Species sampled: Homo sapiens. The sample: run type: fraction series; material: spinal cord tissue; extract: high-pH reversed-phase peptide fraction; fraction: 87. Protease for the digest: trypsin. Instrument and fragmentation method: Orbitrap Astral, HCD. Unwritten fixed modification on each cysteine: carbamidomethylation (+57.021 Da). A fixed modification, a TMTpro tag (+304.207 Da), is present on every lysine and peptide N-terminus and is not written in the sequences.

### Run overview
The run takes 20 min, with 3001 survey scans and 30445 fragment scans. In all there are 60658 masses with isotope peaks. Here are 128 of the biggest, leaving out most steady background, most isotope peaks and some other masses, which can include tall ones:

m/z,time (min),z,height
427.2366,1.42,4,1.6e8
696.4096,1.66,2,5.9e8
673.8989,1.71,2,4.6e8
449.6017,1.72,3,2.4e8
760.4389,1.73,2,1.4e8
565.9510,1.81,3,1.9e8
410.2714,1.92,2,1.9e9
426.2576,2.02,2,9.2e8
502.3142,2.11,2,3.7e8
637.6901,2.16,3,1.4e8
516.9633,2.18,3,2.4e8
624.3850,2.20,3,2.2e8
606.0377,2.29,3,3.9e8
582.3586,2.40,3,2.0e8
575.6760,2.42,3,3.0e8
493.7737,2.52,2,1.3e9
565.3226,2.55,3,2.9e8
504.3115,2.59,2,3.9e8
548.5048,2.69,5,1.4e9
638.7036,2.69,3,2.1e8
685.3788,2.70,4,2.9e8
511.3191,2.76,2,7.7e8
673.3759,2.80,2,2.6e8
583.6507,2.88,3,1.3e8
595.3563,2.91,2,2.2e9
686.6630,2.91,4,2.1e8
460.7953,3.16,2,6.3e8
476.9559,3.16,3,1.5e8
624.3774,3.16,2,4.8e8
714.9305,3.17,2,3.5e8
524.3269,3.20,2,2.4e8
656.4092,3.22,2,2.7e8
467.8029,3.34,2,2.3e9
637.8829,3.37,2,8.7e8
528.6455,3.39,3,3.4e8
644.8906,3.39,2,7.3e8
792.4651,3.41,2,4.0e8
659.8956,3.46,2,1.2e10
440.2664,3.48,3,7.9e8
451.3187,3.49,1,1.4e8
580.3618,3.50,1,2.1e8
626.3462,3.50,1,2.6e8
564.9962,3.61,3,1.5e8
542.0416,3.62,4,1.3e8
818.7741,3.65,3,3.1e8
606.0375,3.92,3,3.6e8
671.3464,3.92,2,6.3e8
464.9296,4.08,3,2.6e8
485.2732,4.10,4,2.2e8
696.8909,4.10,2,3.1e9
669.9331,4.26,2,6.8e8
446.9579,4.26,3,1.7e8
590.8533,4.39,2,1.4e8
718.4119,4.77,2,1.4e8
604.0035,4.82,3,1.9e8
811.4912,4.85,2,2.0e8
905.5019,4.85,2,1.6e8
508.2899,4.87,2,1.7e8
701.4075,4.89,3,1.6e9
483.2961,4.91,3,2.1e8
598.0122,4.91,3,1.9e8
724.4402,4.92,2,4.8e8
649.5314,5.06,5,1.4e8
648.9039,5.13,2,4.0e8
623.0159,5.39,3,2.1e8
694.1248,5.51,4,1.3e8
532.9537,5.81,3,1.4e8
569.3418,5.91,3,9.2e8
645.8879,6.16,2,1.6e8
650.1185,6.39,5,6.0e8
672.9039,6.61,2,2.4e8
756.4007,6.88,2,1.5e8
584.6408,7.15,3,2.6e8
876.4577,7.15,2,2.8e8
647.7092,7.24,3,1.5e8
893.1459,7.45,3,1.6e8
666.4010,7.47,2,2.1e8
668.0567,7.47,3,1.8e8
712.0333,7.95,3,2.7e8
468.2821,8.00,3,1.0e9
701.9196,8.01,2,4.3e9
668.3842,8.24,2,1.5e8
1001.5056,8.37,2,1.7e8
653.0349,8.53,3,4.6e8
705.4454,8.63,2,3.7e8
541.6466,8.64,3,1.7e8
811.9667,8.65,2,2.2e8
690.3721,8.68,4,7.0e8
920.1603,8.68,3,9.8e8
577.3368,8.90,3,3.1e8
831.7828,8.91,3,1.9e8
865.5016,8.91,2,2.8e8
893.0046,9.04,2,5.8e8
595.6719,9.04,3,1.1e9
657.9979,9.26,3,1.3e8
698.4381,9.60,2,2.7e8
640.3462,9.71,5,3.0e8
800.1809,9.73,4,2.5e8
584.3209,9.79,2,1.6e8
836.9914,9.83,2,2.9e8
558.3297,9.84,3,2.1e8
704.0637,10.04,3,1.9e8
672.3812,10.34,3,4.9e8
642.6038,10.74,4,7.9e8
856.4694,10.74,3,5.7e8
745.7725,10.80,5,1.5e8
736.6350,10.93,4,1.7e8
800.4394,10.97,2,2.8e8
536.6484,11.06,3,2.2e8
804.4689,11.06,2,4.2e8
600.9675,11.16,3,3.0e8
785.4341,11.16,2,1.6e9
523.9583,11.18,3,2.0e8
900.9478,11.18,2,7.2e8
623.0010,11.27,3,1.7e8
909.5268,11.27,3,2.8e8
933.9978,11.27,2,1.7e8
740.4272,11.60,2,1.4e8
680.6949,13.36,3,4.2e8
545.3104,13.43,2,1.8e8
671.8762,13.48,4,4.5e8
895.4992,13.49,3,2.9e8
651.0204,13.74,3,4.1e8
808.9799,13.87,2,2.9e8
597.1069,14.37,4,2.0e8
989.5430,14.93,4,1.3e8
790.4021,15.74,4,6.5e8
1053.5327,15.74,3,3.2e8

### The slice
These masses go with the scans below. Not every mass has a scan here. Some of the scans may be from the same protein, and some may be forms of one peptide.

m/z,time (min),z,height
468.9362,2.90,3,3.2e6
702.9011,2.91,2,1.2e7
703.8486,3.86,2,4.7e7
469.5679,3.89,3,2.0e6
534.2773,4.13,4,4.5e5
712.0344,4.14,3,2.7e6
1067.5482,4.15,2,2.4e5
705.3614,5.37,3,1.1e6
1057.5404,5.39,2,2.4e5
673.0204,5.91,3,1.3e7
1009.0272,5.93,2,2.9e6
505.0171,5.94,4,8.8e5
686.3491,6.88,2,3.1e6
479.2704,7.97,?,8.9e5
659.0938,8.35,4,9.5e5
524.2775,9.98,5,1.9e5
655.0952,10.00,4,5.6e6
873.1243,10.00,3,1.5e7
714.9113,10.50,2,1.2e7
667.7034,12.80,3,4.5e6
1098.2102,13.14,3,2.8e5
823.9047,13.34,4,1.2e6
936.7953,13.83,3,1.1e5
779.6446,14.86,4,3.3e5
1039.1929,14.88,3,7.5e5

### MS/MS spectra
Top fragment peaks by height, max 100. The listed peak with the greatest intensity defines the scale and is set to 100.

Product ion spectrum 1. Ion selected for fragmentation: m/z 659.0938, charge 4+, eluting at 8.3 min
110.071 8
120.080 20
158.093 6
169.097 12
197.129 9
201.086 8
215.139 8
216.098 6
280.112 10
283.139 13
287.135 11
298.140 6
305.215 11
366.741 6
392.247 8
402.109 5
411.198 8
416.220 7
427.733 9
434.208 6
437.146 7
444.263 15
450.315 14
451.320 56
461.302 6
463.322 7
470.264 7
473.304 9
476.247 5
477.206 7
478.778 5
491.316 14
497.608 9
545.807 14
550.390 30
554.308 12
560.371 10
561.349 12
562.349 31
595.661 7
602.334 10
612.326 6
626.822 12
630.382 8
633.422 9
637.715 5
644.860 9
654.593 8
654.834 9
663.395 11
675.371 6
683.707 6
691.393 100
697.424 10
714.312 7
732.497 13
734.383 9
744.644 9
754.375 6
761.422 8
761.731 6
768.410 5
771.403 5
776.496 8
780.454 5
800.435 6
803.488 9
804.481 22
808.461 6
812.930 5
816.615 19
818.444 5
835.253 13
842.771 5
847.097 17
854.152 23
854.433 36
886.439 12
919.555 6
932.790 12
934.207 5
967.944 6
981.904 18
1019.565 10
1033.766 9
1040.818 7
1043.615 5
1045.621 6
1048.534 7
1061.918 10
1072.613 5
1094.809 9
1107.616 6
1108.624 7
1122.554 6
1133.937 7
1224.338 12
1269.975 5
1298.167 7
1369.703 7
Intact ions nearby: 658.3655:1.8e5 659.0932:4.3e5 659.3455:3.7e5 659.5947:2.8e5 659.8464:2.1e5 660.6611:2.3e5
Assignments:
y1 +K: 451.320
y2 +V: 550.390
y3 +M[Oxidation]: 697.424
y5²⁺ +NQ: 470.264
y7 +PA: 1107.616
y7²⁺: 554.308
b1 +S: 392.247
b2 +V: 491.316
b3 +A: 562.349
b4 +E: 691.393
b5 +I: 804.481
b7 +TN: 1019.565
y3-CH4SO: 633.422
y4-NH3: 808.461
y7-CH4SO: 1043.615
y7-NH3²⁺: 545.807
b2-H2O: 473.304
b8-H2O: 1072.613
a2: 463.322
a4: 663.395
p-H2O⁴⁺: 654.593
p-NH3⁴⁺: 654.834
PAN internal: 283.139
TNA internal: 287.135
EPA internal: 298.140
PANQ internal: 411.198
CFE internal: 437.146
Imm-F: 120.080
whole tag: 305.215
y7 isotope: 1108.624
Candidates:
1. SVAEITNACFEPANQM[Oxidation]VK (almost certain)
From: Tubulin alpha-1B chain (TUBA1B, P68363) (or a close relative)

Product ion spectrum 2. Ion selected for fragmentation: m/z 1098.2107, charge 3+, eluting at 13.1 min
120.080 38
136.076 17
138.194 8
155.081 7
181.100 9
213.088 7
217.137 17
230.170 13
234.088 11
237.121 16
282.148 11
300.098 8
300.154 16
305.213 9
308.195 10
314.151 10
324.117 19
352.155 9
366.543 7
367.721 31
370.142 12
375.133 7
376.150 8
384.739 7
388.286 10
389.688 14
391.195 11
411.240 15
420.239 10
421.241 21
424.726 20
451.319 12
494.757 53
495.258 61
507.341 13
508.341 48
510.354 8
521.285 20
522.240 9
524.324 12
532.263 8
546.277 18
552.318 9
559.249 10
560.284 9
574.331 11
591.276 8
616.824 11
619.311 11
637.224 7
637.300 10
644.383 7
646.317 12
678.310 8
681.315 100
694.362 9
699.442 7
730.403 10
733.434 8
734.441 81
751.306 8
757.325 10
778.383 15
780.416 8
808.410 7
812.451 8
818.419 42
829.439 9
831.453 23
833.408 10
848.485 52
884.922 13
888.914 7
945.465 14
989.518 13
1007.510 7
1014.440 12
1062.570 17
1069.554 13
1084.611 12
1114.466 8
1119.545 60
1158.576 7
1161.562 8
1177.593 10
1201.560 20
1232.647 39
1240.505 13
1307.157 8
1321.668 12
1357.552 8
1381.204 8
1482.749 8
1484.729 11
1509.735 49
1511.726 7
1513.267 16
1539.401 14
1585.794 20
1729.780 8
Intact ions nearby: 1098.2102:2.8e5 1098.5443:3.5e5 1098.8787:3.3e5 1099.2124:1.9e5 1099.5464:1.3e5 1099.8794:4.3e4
Assignments:
y1 +K: 451.319
y2 +G: 508.341
y4 +PE: 734.441
y4²⁺: 367.721
y5 +N: 848.485
y7 +DV: 1062.570
y9 +QM: 1321.668
y10 +Y: 1484.729
y11 +T: 1585.794
b1 +D: 420.239
b2 +T: 521.285
b3 +C: 681.315
b4 +P: 778.383
b7 +PLM: 1119.545
b8 +L: 1232.647
b10 +YN: 1509.735
y5-NH3: 831.453
PTT internal: 300.154
PPL internal: 308.195
QMD internal: 375.133
LYN internal: 391.195
MLYN internal: 522.240
PPLML internal: 552.318
PTTYQ internal: 591.276
Imm-Y: 136.076
whole tag: 305.213
Candidates:
1. DTCPPLMLYNPTTYQMDVNPEGK (almost certain)
From: Epidermal growth factor receptor (EGFR, P00533)

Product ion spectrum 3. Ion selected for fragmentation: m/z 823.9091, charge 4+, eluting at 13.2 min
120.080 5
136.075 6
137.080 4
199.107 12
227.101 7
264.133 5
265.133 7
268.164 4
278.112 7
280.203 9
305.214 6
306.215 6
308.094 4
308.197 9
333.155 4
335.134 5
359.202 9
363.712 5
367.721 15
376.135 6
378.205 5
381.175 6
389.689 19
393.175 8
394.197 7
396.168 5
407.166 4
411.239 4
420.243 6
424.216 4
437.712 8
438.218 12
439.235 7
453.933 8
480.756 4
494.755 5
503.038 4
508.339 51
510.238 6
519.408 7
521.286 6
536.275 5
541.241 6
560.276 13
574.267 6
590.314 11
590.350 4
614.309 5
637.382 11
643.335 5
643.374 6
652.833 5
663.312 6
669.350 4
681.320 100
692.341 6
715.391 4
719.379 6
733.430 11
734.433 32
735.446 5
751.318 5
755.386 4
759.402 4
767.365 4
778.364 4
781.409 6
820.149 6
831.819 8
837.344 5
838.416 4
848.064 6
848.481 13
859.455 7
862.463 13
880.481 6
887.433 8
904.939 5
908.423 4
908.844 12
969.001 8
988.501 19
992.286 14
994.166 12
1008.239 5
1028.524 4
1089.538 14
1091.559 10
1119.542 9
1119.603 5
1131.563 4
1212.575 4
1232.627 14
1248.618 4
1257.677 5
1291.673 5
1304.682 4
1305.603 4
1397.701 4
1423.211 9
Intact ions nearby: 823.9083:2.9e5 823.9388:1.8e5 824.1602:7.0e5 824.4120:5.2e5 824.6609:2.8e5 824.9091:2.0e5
The same neutral mass as scan 2, in a different charge state and at about the same time. Recurring here: that scan's b2, b3, b7, b8, y2, y4, y4²⁺ and y5.
Assignments:
y2 +GK: 508.339
y3 +E: 637.382
y4 +P: 734.433
y4²⁺: 367.721
y5 +N: 848.481
b1 +D: 420.243
b2 +T: 521.286
b3 +C: 681.320
b4 +P: 778.364
b6 +PL: 988.501
b7 +M: 1119.542
b8 +L: 1232.627
y4-NH3²⁺: 359.202
y9-NH3²⁺: 652.833
b3-H2O: 663.312
PPL internal: 308.197
TYQ internal: 393.175
PPLM internal: 439.235
Imm-Y: 136.075
whole tag: 305.214
Candidates:
1. DTCPPLMLYNPTTYQMDVNPEGK (almost certain)
From: Epidermal growth factor receptor (EGFR, P00533)

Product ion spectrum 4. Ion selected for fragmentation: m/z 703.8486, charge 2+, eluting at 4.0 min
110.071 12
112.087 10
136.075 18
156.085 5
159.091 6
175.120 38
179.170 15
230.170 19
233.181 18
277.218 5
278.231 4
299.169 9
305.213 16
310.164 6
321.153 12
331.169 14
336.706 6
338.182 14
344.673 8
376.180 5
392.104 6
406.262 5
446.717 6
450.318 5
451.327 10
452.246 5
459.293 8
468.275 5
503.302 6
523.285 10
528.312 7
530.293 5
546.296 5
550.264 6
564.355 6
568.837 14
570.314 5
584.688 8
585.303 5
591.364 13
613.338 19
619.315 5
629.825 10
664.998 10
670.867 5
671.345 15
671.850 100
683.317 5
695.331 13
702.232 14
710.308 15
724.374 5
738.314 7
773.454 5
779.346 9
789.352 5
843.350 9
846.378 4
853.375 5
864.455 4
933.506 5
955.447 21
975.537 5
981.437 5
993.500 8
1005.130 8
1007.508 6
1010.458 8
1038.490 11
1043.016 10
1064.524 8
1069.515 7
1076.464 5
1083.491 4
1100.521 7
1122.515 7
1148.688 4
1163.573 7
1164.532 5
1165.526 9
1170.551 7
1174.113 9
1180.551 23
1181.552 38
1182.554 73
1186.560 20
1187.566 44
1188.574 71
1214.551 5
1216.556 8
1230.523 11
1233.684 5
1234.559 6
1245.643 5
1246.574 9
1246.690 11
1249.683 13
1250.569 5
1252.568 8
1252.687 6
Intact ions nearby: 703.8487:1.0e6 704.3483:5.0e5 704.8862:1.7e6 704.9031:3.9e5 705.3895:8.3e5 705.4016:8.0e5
Assignments:
y1 +R: 175.120
y2 +Y: 338.182
y4 +LL: 564.355
y5 +C: 724.374
y7 +AC: 955.447
b1 +M[Oxidation]: 452.246
b2 +A: 523.285
b3 +C: 683.317
b4 +C: 843.350
b6 +LL: 1069.515
y2-NH3: 321.153
b3-CH4SO: 619.315
b4-CH4SO: 779.346
b7-H2O: 1214.551
p-CH4SO²⁺: 671.850
p-NH3²⁺: 695.331
Imm-R-NH3: 112.087
Imm-Y: 136.075
whole tag: 305.213
Candidates:
1. M[Oxidation]ACCLLYR (more likely than not)
From: Tubulin alpha-1B chain (TUBA1B, P68363) (or a close relative), if the peptide is right

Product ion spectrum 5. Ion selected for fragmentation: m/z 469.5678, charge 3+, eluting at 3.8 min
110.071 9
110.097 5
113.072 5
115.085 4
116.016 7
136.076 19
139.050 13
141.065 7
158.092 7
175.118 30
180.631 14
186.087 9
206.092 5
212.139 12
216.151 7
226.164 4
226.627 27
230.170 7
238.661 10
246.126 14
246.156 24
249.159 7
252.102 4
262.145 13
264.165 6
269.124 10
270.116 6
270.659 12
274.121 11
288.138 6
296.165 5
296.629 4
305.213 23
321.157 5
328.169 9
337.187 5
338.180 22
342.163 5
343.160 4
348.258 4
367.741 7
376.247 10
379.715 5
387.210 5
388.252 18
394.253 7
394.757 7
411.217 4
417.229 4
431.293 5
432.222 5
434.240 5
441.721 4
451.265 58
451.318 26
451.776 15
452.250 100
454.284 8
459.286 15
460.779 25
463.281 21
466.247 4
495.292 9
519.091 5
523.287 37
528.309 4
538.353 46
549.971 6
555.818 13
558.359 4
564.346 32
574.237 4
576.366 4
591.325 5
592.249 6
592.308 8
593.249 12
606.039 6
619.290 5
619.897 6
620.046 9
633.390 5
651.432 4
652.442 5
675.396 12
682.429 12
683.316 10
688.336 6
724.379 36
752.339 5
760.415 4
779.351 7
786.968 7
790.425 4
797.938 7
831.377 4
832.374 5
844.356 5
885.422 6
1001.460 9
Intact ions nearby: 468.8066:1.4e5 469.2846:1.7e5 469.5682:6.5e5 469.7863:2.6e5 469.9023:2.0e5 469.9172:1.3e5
Assignments:
y1 +R: 175.118
y2 +Y: 338.180
y3 +L: 451.265
y4 +L: 564.346
y5 +C: 724.379
b1 +M[Oxidation]: 452.250
b2 +A: 523.287
b3 +C: 683.316
y1-NH3: 158.092
y2-NH3: 321.157
y3-NH3: 434.240
b2-CH4SO: 459.286
b4-CH4SO: 779.351
a2: 495.292
Imm-Y: 136.076
whole tag: 305.213
Candidates:
1. M[Oxidation]ACCLLYR (almost certain)
From: Tubulin alpha-1B chain (TUBA1B, P68363) (or a close relative)

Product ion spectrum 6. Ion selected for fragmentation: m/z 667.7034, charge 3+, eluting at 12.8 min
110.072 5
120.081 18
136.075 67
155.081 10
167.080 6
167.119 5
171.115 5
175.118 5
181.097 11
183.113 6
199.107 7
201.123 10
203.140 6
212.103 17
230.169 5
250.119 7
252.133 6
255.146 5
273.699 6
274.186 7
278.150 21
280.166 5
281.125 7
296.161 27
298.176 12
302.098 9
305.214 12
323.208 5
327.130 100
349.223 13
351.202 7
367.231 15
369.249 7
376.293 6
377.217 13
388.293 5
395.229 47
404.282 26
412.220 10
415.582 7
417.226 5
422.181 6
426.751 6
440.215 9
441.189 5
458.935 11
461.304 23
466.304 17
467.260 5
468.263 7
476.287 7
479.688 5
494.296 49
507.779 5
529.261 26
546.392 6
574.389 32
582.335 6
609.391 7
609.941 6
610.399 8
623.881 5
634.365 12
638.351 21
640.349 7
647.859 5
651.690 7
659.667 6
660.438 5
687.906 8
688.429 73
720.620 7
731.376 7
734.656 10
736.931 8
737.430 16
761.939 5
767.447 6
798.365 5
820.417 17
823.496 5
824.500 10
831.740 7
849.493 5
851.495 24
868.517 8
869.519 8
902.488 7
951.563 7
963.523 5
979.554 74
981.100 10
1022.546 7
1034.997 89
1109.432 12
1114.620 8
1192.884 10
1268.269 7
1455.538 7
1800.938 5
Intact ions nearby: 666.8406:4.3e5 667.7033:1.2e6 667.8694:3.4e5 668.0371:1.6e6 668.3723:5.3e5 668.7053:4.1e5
Assignments:
y2 +LA: 203.140
y6: 529.261
y11: 1022.546
b1 +V: 404.282
b2 +G: 461.304
b3 +I: 574.389
b4 +N: 688.429
b5 +Y: 851.495
b6 +Q: 979.554
a3: 546.392
a4: 660.438
a5: 823.496
a6: 951.563
PGG internal: 212.103
PPT-H2O internal: 278.150
PTV-H2O internal: 280.166
PPT internal: 296.161
PTV internal: 298.176
PGGD internal: 327.130
PPTV internal: 395.229
PGGDL internal: 440.215
PPTVV internal: 494.296
Imm-Y: 136.075
whole tag: 305.214
Candidates:
1. VGINYQPPTVVPGGDLA (almost certain)
From: Tubulin alpha-1B chain (TUBA1B, P68363) (or a close relative)

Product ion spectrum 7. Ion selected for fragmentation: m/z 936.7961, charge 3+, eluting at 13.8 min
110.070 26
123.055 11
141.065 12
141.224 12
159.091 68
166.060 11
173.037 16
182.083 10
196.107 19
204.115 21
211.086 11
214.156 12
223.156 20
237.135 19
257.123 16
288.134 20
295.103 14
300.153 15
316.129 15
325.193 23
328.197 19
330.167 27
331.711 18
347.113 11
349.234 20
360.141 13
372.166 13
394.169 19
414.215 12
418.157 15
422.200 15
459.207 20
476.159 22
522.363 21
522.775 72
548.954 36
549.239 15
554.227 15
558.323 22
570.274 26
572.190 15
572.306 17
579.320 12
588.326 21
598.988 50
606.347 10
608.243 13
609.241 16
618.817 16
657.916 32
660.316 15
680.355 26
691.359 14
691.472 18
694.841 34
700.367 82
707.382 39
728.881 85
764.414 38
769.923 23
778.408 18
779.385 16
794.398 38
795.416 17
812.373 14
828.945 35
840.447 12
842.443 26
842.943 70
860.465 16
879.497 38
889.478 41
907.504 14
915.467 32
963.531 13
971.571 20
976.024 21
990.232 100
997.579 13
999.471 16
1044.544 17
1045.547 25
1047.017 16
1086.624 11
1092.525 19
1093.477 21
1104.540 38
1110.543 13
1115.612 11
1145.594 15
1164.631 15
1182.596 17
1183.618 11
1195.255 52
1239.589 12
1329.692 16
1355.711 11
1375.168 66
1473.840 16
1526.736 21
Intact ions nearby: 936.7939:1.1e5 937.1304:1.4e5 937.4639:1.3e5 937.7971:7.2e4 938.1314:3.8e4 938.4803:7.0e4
Assignments:
y1 +Y: 182.083
b3 +ECI: 707.382
b4 +S: 794.398
b5 +I: 907.504
b6 +H: 1044.544
b6²⁺: 522.775
b7²⁺ +V: 572.306
b10²⁺ +GQA: 700.367
b11²⁺ +G: 728.881
b12²⁺ +V: 778.408
b13²⁺ +Q: 842.443
y18-NH3²⁺: 999.471
b5-H2O: 889.478
b10-H2O²⁺: 691.359
b16-NH3²⁺: 976.024
a5: 879.497
GQA internal: 257.123
CWE internal: 476.159
Imm-H: 110.070
Imm-W: 159.091
Candidates:
1. ECISIHVGQAGVQIGNACWELY (highly likely)
From: Tubulin alpha-1B chain (TUBA1B, P68363) (or a close relative)

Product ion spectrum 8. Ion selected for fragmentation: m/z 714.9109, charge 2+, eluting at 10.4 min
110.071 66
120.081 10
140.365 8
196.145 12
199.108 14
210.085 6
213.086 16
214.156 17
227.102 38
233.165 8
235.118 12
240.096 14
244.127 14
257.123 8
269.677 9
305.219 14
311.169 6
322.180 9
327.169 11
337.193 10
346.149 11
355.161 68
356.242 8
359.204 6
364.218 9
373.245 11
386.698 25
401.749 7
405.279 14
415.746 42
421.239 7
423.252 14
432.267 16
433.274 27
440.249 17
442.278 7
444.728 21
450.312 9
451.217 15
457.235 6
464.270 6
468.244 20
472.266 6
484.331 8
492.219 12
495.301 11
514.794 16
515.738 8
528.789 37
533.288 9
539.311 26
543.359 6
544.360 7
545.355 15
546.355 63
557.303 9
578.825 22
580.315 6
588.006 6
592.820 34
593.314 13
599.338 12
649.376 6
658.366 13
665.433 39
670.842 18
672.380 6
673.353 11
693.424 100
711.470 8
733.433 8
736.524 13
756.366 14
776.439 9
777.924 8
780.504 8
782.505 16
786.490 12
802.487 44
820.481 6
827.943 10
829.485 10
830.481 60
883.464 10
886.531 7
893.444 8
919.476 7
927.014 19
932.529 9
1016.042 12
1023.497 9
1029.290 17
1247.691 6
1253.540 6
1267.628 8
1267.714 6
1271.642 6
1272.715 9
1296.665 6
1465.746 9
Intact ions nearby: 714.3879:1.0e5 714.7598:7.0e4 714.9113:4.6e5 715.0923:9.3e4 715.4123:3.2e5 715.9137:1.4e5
Assignments:
y3 +QLI: 373.245
y5 +PE: 599.338
y7 +FH: 883.464
b1 +Q: 433.274
b2 +L: 546.355
b3 +F: 693.424
b4 +H: 830.481
b4²⁺: 415.746
b5²⁺ +P: 464.270
b6²⁺ +E: 528.789
b7²⁺ +Q: 592.820
a1: 405.279
a3: 665.433
a4: 802.487
PEQ internal: 355.161
PEQL internal: 468.244
HPEQ internal: 492.219
Imm-H: 110.071
Imm-F: 120.081
Candidates:
1. QLFHPEQLI (highly likely)
2. QIFHPEQLI (less likely)
I/L variants: identical fragment masses.
From: Tubulin alpha-1B chain (TUBA1B, P68363) (or a close relative)

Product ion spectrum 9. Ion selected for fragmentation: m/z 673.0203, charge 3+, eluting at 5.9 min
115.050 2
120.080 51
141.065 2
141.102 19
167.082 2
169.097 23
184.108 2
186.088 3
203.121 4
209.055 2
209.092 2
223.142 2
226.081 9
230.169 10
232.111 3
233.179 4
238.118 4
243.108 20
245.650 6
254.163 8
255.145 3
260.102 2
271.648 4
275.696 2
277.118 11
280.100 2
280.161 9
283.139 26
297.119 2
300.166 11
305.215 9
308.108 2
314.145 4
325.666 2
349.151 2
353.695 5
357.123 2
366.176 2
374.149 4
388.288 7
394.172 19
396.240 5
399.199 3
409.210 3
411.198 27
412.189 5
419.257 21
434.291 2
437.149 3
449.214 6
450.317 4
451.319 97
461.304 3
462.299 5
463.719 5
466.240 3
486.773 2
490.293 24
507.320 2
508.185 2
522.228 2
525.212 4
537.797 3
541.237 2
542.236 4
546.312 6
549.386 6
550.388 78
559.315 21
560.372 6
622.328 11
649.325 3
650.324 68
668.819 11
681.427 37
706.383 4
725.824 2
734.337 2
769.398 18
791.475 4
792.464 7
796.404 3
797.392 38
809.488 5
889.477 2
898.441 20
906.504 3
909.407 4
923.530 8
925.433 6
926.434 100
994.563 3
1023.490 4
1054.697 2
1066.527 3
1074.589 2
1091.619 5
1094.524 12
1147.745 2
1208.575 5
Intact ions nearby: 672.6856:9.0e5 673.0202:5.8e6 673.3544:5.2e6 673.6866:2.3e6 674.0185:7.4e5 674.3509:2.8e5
Assignments:
y1 +K: 451.319
y2 +V: 550.388
y2²⁺: 275.696
y3 +M: 681.427
y4 +Q: 809.488
y5 +N: 923.530
y6 +A: 994.563
y7 +P: 1091.619
y7²⁺: 546.312
b1 +N: 419.257
b2 +A: 490.293
b3 +C: 650.324
b4 +F: 797.392
b5 +E: 926.434
b6 +P: 1023.490
b7 +A: 1094.524
b8 +N: 1208.575
y1-NH3: 434.291
y4-H2O: 791.475
y4-NH3: 792.464
y5-NH3: 906.504
y7-NH3: 1074.589
y7-NH3²⁺: 537.797
b5-NH3: 909.407
a2: 462.299
a3: 622.328
a4: 769.398
a5: 898.441
a7: 1066.527
PA-CO internal: 141.102
PA internal: 169.097
AN internal: 186.088
NQ internal: 243.108
FE internal: 277.118
PAN internal: 283.139
CF internal: 308.108
ANQ internal: 314.145
NQM internal: 374.149
PANQ internal: 411.198
CFE internal: 437.149
ACFE internal: 508.185
PANQM internal: 542.236
Imm-F: 120.080
whole tag: 305.215
Candidates:
1. NACFEPANQMVK (almost certain)
From: Tubulin alpha-1B chain (TUBA1B, P68363) (or a close relative)

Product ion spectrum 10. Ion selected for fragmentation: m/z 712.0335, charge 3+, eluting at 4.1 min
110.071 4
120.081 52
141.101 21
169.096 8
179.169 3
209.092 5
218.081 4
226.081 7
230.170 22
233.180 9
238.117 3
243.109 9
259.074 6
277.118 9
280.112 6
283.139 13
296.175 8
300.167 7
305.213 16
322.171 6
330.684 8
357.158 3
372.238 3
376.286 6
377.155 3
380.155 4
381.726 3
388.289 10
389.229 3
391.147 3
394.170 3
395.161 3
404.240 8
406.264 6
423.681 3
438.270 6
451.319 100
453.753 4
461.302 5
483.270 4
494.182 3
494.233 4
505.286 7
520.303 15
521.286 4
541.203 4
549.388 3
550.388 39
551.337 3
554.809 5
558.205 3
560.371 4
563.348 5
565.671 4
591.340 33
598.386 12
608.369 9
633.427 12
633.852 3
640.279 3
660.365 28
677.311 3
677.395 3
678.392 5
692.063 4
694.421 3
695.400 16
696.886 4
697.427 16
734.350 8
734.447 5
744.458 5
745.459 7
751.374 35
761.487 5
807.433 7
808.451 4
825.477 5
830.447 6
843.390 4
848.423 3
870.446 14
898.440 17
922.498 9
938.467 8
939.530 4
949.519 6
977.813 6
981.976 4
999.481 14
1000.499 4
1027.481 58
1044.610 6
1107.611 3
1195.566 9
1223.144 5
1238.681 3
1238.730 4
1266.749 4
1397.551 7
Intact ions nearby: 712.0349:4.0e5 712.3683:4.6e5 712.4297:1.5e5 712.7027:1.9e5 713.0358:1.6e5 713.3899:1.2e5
Compared with scan 1, the neutral mass is about 499.27 Da lighter. The peaks in common include that scan's y1, y2, y3 and y7. Shifted by that mass: that scan's b7 to 520.303 (b2 here).
Assignments:
y1 +K: 451.319
y2 +V: 550.388
y3 +M[Oxidation]: 697.427
y4 +Q: 825.477
y5 +N: 939.530
y7 +PA: 1107.611
b1 +T: 406.264
b2 +N: 520.303
b3 +A: 591.340
b4 +C: 751.374
b5 +F: 898.440
b6 +E: 1027.481
b8 +PA: 1195.566
y3-CH4SO: 633.427
y4-CH4SO: 761.487
y4-NH3: 808.451
y5-NH3: 922.498
b4-NH3: 734.350
a3: 563.348
a5: 870.446
a6: 999.481
PA-CO internal: 141.101
PA internal: 169.096
NQ internal: 243.109
FE internal: 277.118
PAN internal: 283.139
Imm-F: 120.081
whole tag: 305.213
Candidates:
1. TNACFEPANQM[Oxidation]VK (almost certain)
From: Tubulin alpha-1B chain (TUBA1B, P68363) (or a close relative)

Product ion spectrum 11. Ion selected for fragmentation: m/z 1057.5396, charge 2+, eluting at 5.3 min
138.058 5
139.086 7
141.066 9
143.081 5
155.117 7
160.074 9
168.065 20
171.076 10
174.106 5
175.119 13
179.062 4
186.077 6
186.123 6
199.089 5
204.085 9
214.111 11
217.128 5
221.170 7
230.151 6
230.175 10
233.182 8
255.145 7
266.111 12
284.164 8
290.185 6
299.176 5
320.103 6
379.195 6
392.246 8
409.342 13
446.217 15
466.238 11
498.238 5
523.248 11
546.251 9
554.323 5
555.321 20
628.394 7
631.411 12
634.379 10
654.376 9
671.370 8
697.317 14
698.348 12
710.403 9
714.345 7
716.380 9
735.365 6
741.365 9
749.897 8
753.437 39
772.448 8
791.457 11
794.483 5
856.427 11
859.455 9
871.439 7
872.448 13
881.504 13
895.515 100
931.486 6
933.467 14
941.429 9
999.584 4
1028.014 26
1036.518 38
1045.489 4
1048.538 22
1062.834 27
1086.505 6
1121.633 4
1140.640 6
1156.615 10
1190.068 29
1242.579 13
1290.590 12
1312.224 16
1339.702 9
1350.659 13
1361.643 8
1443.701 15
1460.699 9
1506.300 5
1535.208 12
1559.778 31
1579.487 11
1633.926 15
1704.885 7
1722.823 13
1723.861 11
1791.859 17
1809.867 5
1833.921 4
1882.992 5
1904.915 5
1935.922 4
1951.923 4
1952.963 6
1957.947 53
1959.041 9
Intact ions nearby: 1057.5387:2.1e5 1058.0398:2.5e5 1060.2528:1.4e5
Assignments:
y1 +R: 175.119
y7: 871.439
y9 +SS: 1045.489
y9²⁺: 523.248
y12 +GST: 1290.590
y13 +A: 1361.643
y14 +V: 1460.699
y15 +V: 1559.778
y16 +Y: 1722.823
b1 +S: 392.246
b3 +YV: 654.376
b4 +V: 753.437
b6 +AG: 881.504
b9 +STS: 1156.615
y8-NH3: 941.429
y14-NH3: 1443.701
p-H2O²⁺: 1048.538
PSVSYY internal: 697.317
Candidates:
1. SYVVAGSTSSPSVSYYR (almost certain)
From: Phosphoinositide 3-kinase regulatory subunit 4 (PIK3R4, Q99570)

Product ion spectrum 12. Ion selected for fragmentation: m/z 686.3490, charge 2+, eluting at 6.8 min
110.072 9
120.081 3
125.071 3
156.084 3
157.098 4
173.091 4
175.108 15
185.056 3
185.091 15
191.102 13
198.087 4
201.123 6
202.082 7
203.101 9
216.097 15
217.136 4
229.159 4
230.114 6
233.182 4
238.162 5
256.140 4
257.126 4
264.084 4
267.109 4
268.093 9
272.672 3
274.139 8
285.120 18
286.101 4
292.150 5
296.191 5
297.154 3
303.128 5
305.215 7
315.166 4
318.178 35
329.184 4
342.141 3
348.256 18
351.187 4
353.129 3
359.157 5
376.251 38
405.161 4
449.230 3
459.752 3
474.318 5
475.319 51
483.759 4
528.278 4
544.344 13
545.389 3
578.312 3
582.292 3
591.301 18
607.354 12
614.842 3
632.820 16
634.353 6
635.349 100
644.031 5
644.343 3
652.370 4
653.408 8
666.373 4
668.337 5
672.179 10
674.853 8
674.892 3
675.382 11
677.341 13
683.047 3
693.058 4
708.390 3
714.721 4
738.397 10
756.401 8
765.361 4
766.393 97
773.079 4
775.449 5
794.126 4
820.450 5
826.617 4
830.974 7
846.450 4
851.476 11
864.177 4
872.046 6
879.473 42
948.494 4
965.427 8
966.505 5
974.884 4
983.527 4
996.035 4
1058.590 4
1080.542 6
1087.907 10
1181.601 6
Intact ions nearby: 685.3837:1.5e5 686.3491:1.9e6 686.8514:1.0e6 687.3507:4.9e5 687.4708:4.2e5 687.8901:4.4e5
Assignments:
y2 +TA: 191.102
y3 +T: 292.150
b1 +A: 376.251
b2 +V: 475.319
b3 +C: 635.349
b4 +M: 766.393
b5 +L: 879.473
b6 +S: 966.505
b7 +N: 1080.542
b8 +T: 1181.601
y2-H2O: 173.091
y3-H2O: 274.139
b6-H2O: 948.494
a1: 348.256
a3: 607.354
a4: 738.397
a5: 851.476
p-H2O²⁺: 677.341
TT-CO internal: 175.108
TT-H2O internal: 185.091
NT-H2O internal: 198.087
LS internal: 201.123
SN internal: 202.082
TT internal: 203.101
NT internal: 216.097
SNT-H2O internal: 285.120
LSN-H2O internal: 297.154
SNT internal: 303.128
LSN internal: 315.166
CML internal: 405.161
whole tag: 305.215
Candidates:
1. AVCMLSNTTA (almost certain)
From: Tubulin alpha-1B chain (TUBA1B, P68363) (or a close relative)

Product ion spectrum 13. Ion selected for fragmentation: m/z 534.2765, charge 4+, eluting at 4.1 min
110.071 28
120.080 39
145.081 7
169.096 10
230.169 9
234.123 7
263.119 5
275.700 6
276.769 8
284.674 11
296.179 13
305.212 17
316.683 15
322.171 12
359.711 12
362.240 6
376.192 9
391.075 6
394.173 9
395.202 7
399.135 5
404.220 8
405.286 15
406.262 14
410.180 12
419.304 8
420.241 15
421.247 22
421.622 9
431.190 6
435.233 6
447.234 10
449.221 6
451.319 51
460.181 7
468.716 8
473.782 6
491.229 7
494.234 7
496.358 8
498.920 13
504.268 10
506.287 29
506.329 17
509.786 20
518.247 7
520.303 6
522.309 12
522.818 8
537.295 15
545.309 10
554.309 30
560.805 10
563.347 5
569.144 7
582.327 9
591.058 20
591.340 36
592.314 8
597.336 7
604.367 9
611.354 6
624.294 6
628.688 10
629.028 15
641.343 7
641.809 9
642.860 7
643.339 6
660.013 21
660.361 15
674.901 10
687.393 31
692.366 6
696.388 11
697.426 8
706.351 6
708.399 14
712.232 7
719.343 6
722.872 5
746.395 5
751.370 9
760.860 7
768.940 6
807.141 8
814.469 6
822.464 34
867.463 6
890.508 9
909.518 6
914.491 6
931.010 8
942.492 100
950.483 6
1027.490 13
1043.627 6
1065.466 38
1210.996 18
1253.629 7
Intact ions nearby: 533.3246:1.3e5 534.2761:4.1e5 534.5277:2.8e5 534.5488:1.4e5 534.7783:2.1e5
Same neutral mass as scan 10, in a different charge state and at about the same time. Recurring here: that scan's b1, b2, b3, b4, b6, y1 and y3.
Assignments:
y1 +K: 451.319
y2²⁺ +V: 275.700
y3 +M[Oxidation]: 697.426
y7²⁺: 554.309
y9²⁺ +FE: 692.366
b1 +T: 406.262
b2 +N: 520.303
b3 +A: 591.340
b4 +C: 751.370
b6 +FE: 1027.490
y7-CH4SO²⁺: 522.309
a3: 563.347
Imm-F: 120.080
whole tag: 305.212
Candidates:
1. TNACFEPANQM[Oxidation]VK (almost certain)
From: Tubulin alpha-1B chain (TUBA1B, P68363) (or a close relative)

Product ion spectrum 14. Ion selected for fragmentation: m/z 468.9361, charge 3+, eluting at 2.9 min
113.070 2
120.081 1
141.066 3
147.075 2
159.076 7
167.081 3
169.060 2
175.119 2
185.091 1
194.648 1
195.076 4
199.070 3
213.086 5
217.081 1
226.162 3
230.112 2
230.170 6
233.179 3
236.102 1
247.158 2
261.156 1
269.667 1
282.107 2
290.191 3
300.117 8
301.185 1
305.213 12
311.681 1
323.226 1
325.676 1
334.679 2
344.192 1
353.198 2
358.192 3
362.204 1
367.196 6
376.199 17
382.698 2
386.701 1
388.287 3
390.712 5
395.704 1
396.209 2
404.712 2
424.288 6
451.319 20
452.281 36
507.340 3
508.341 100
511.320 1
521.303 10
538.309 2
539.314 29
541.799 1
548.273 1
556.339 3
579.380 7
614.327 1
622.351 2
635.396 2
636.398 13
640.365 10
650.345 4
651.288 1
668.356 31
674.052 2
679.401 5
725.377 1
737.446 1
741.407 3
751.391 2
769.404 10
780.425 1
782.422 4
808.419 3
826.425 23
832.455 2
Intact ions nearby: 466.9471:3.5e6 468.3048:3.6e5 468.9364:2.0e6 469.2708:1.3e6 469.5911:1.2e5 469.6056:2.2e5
Assignments:
y1 +K: 451.319
y1²⁺: 226.162
y2 +G: 508.341
y3 +A: 579.380
y3²⁺: 290.191
y4 +G: 636.398
y5 +T: 737.446
b1 +F: 452.281
b2 +S: 539.314
b3 +E: 668.356
b4 +T: 769.404
b5 +G: 826.425
b2-H2O: 521.303
b3-H2O: 650.345
b4-H2O: 751.391
b5-H2O: 808.419
a1: 424.288
a2: 511.320
a3: 640.365
a4: 741.407
TG-H2O internal: 141.066
TG internal: 159.076
SE-H2O internal: 199.070
SE internal: 217.081
TGA internal: 230.112
Imm-F: 120.081
whole tag: 305.213
Candidates:
1. FSETGAGK (almost certain)
From: Tubulin alpha-1B chain (TUBA1B, P68363) (or a close relative)

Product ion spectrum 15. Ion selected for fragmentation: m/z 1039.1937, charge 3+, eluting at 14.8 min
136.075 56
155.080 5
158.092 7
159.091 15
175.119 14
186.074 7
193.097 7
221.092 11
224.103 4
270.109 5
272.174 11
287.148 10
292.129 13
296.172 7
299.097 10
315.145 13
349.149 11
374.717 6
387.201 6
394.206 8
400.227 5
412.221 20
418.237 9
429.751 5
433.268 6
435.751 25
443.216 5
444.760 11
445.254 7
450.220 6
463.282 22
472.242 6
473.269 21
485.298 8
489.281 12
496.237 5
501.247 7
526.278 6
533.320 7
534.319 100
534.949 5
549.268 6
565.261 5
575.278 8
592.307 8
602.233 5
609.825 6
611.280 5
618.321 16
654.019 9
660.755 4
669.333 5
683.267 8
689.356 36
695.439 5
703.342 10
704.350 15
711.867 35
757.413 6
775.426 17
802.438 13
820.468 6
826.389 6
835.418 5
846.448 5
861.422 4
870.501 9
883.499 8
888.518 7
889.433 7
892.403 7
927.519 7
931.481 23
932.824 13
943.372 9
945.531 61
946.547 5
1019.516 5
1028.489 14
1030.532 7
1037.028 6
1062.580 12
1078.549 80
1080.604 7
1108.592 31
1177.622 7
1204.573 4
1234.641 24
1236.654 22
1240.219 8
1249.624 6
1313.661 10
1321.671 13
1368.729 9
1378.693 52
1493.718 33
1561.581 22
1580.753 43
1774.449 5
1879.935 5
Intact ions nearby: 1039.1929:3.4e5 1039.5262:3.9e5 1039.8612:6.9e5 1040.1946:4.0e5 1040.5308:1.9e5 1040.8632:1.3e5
Assignments:
y1 +R: 175.119
y4 +SGV: 418.237
y5 +A: 489.281
y6 +E: 618.321
y7 +A: 689.356
y8 +I: 802.438
y9 +E: 931.481
y10 +F: 1078.549
y11 +V: 1177.622
y12 +G: 1234.641
y13 +S: 1321.671
y14 +G: 1378.693
y15 +D: 1493.718
y16 +S: 1580.753
y25³⁺: 861.422
b2 +SA: 463.282
b3 +A: 534.319
b6 +PGS: 775.426
b7 +L: 888.518
b8 +G: 945.531
b9 +Y: 1108.592
b10 +Q: 1236.654
y1-NH3: 158.092
y4-H2O: 400.227
b6-H2O: 757.413
b7-H2O: 870.501
b8-H2O: 927.519
a9: 1080.604
PG internal: 155.080
GY-CO internal: 193.097
GY internal: 221.092
QW-CO internal: 287.148
YQ internal: 292.129
QW internal: 315.145
GYQ internal: 349.149
WLS internal: 387.201
PGSLG internal: 412.221
EIAE internal: 443.216
PGSLGY internal: 575.278
Imm-Y: 136.075
Imm-W: 159.091
Candidates:
1. SAAPGSLGYQWLSDGSGVFEIAEASGVR (almost certain)
From: Heat shock protein 75 kDa, mitochondrial (TRAP1, Q12931)

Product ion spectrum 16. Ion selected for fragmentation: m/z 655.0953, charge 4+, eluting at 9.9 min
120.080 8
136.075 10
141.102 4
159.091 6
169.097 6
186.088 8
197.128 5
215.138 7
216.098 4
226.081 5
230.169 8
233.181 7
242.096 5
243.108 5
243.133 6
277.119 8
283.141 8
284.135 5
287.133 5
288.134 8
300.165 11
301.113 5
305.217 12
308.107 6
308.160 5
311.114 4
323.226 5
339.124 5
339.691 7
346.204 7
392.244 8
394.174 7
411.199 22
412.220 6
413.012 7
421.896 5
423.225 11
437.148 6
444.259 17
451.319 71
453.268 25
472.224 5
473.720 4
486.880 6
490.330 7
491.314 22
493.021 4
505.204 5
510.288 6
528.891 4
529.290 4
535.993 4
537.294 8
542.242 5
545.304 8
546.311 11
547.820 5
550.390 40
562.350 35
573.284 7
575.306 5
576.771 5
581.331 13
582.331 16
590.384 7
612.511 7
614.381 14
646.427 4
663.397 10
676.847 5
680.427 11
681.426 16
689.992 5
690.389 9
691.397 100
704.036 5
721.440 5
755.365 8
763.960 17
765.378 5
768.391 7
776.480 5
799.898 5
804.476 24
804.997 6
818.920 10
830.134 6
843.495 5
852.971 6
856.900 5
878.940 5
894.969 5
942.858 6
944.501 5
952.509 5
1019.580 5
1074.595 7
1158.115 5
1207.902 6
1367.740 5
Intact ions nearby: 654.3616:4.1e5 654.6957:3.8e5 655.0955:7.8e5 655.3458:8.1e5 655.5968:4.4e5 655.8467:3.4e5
Compared with scan 1, the neutral mass is about 15.99 Da lighter. Recurring here: that scan's b1, b2, b3, b4, b5, b7, y1 and y2. Moved by the same mass, divided by the ion's charge: that scan's y3 to 681.426, y7²⁺ to 546.311.
Assignments:
y1 +K: 451.319
y2 +V: 550.390
y3 +M: 681.426
y7²⁺: 546.311
y9 +FE: 1367.740
y11²⁺ +AC: 799.898
b1 +S: 392.244
b2 +V: 491.314
b3 +A: 562.350
b4 +E: 691.397
b5 +I: 804.476
b7 +TN: 1019.580
y7-NH3: 1074.595
y10-H2O²⁺: 755.365
a4: 663.397
a5: 776.480
PAN internal: 283.141
TNA internal: 287.133
PANQ internal: 411.199
CFE internal: 437.148
Imm-F: 120.080
Candidates:
1. SVAEITNACFEPANQMVK (almost certain)
From: Tubulin alpha-1B chain (TUBA1B, P68363) (or a close relative)

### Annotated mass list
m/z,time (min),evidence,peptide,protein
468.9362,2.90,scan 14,FSETGAGK,TUBA1B (or a close relative)
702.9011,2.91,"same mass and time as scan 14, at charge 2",FSETGAGK,TUBA1B (or a close relative)
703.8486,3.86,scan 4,M[Oxidation]ACCLLYR (uncertain),"TUBA1B (or a close relative), if the peptide is right"
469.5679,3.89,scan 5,M[Oxidation]ACCLLYR,TUBA1B (or a close relative)
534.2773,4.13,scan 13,TNACFEPANQM[Oxidation]VK,TUBA1B (or a close relative)
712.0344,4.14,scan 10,TNACFEPANQM[Oxidation]VK,TUBA1B (or a close relative)
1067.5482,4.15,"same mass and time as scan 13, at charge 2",TNACFEPANQM[Oxidation]VK,TUBA1B (or a close relative)
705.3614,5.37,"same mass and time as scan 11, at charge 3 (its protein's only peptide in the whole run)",SYVVAGSTSSPSVSYYR,PIK3R4 (rests on one peptide)
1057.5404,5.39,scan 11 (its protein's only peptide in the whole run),SYVVAGSTSSPSVSYYR,PIK3R4 (rests on one peptide)
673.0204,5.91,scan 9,NACFEPANQMVK,TUBA1B (or a close relative)
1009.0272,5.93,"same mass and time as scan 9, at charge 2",NACFEPANQMVK,TUBA1B (or a close relative)
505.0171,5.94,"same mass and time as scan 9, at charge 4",NACFEPANQMVK,TUBA1B (or a close relative)
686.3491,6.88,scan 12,AVCMLSNTTA,TUBA1B (or a close relative)
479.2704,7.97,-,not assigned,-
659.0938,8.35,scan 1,SVAEITNACFEPANQM[Oxidation]VK,TUBA1B (or a close relative)
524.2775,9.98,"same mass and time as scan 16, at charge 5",SVAEITNACFEPANQMVK,TUBA1B (or a close relative)
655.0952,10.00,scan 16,SVAEITNACFEPANQMVK,TUBA1B (or a close relative)
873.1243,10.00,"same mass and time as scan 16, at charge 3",SVAEITNACFEPANQMVK,TUBA1B (or a close relative)
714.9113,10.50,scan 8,QLFHPEQLI,TUBA1B (or a close relative)
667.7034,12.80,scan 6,VGINYQPPTVVPGGDLA,TUBA1B (or a close relative)
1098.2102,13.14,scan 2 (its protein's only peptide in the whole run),DTCPPLMLYNPTTYQMDVNPEGK,EGFR (rests on one peptide)
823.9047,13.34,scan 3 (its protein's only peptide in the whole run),DTCPPLMLYNPTTYQMDVNPEGK,EGFR (rests on one peptide)
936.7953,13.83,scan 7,ECISIHVGQAGVQIGNACWELY,TUBA1B (or a close relative)
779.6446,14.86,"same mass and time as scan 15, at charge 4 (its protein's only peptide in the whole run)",SAAPGSLGYQWLSDGSGVFEIAEASGVR,TRAP1 (rests on one peptide)
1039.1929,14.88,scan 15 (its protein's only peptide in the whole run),SAAPGSLGYQWLSDGSGVFEIAEASGVR,TRAP1 (rests on one peptide)

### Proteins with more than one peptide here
- Scans 1, 5, 6, 7, 8, 9, 10, 12, 13, 14 and 16: 9 peptides of Tubulin alpha-1B chain (TUBA1B, P68363). These scans cover residues 3-24, 53-60, 85-93, 287-304, 313-320, 353-369 and 374-383 of its 451 residues. Each could also come from a close relative. Scan 4 may belong here too.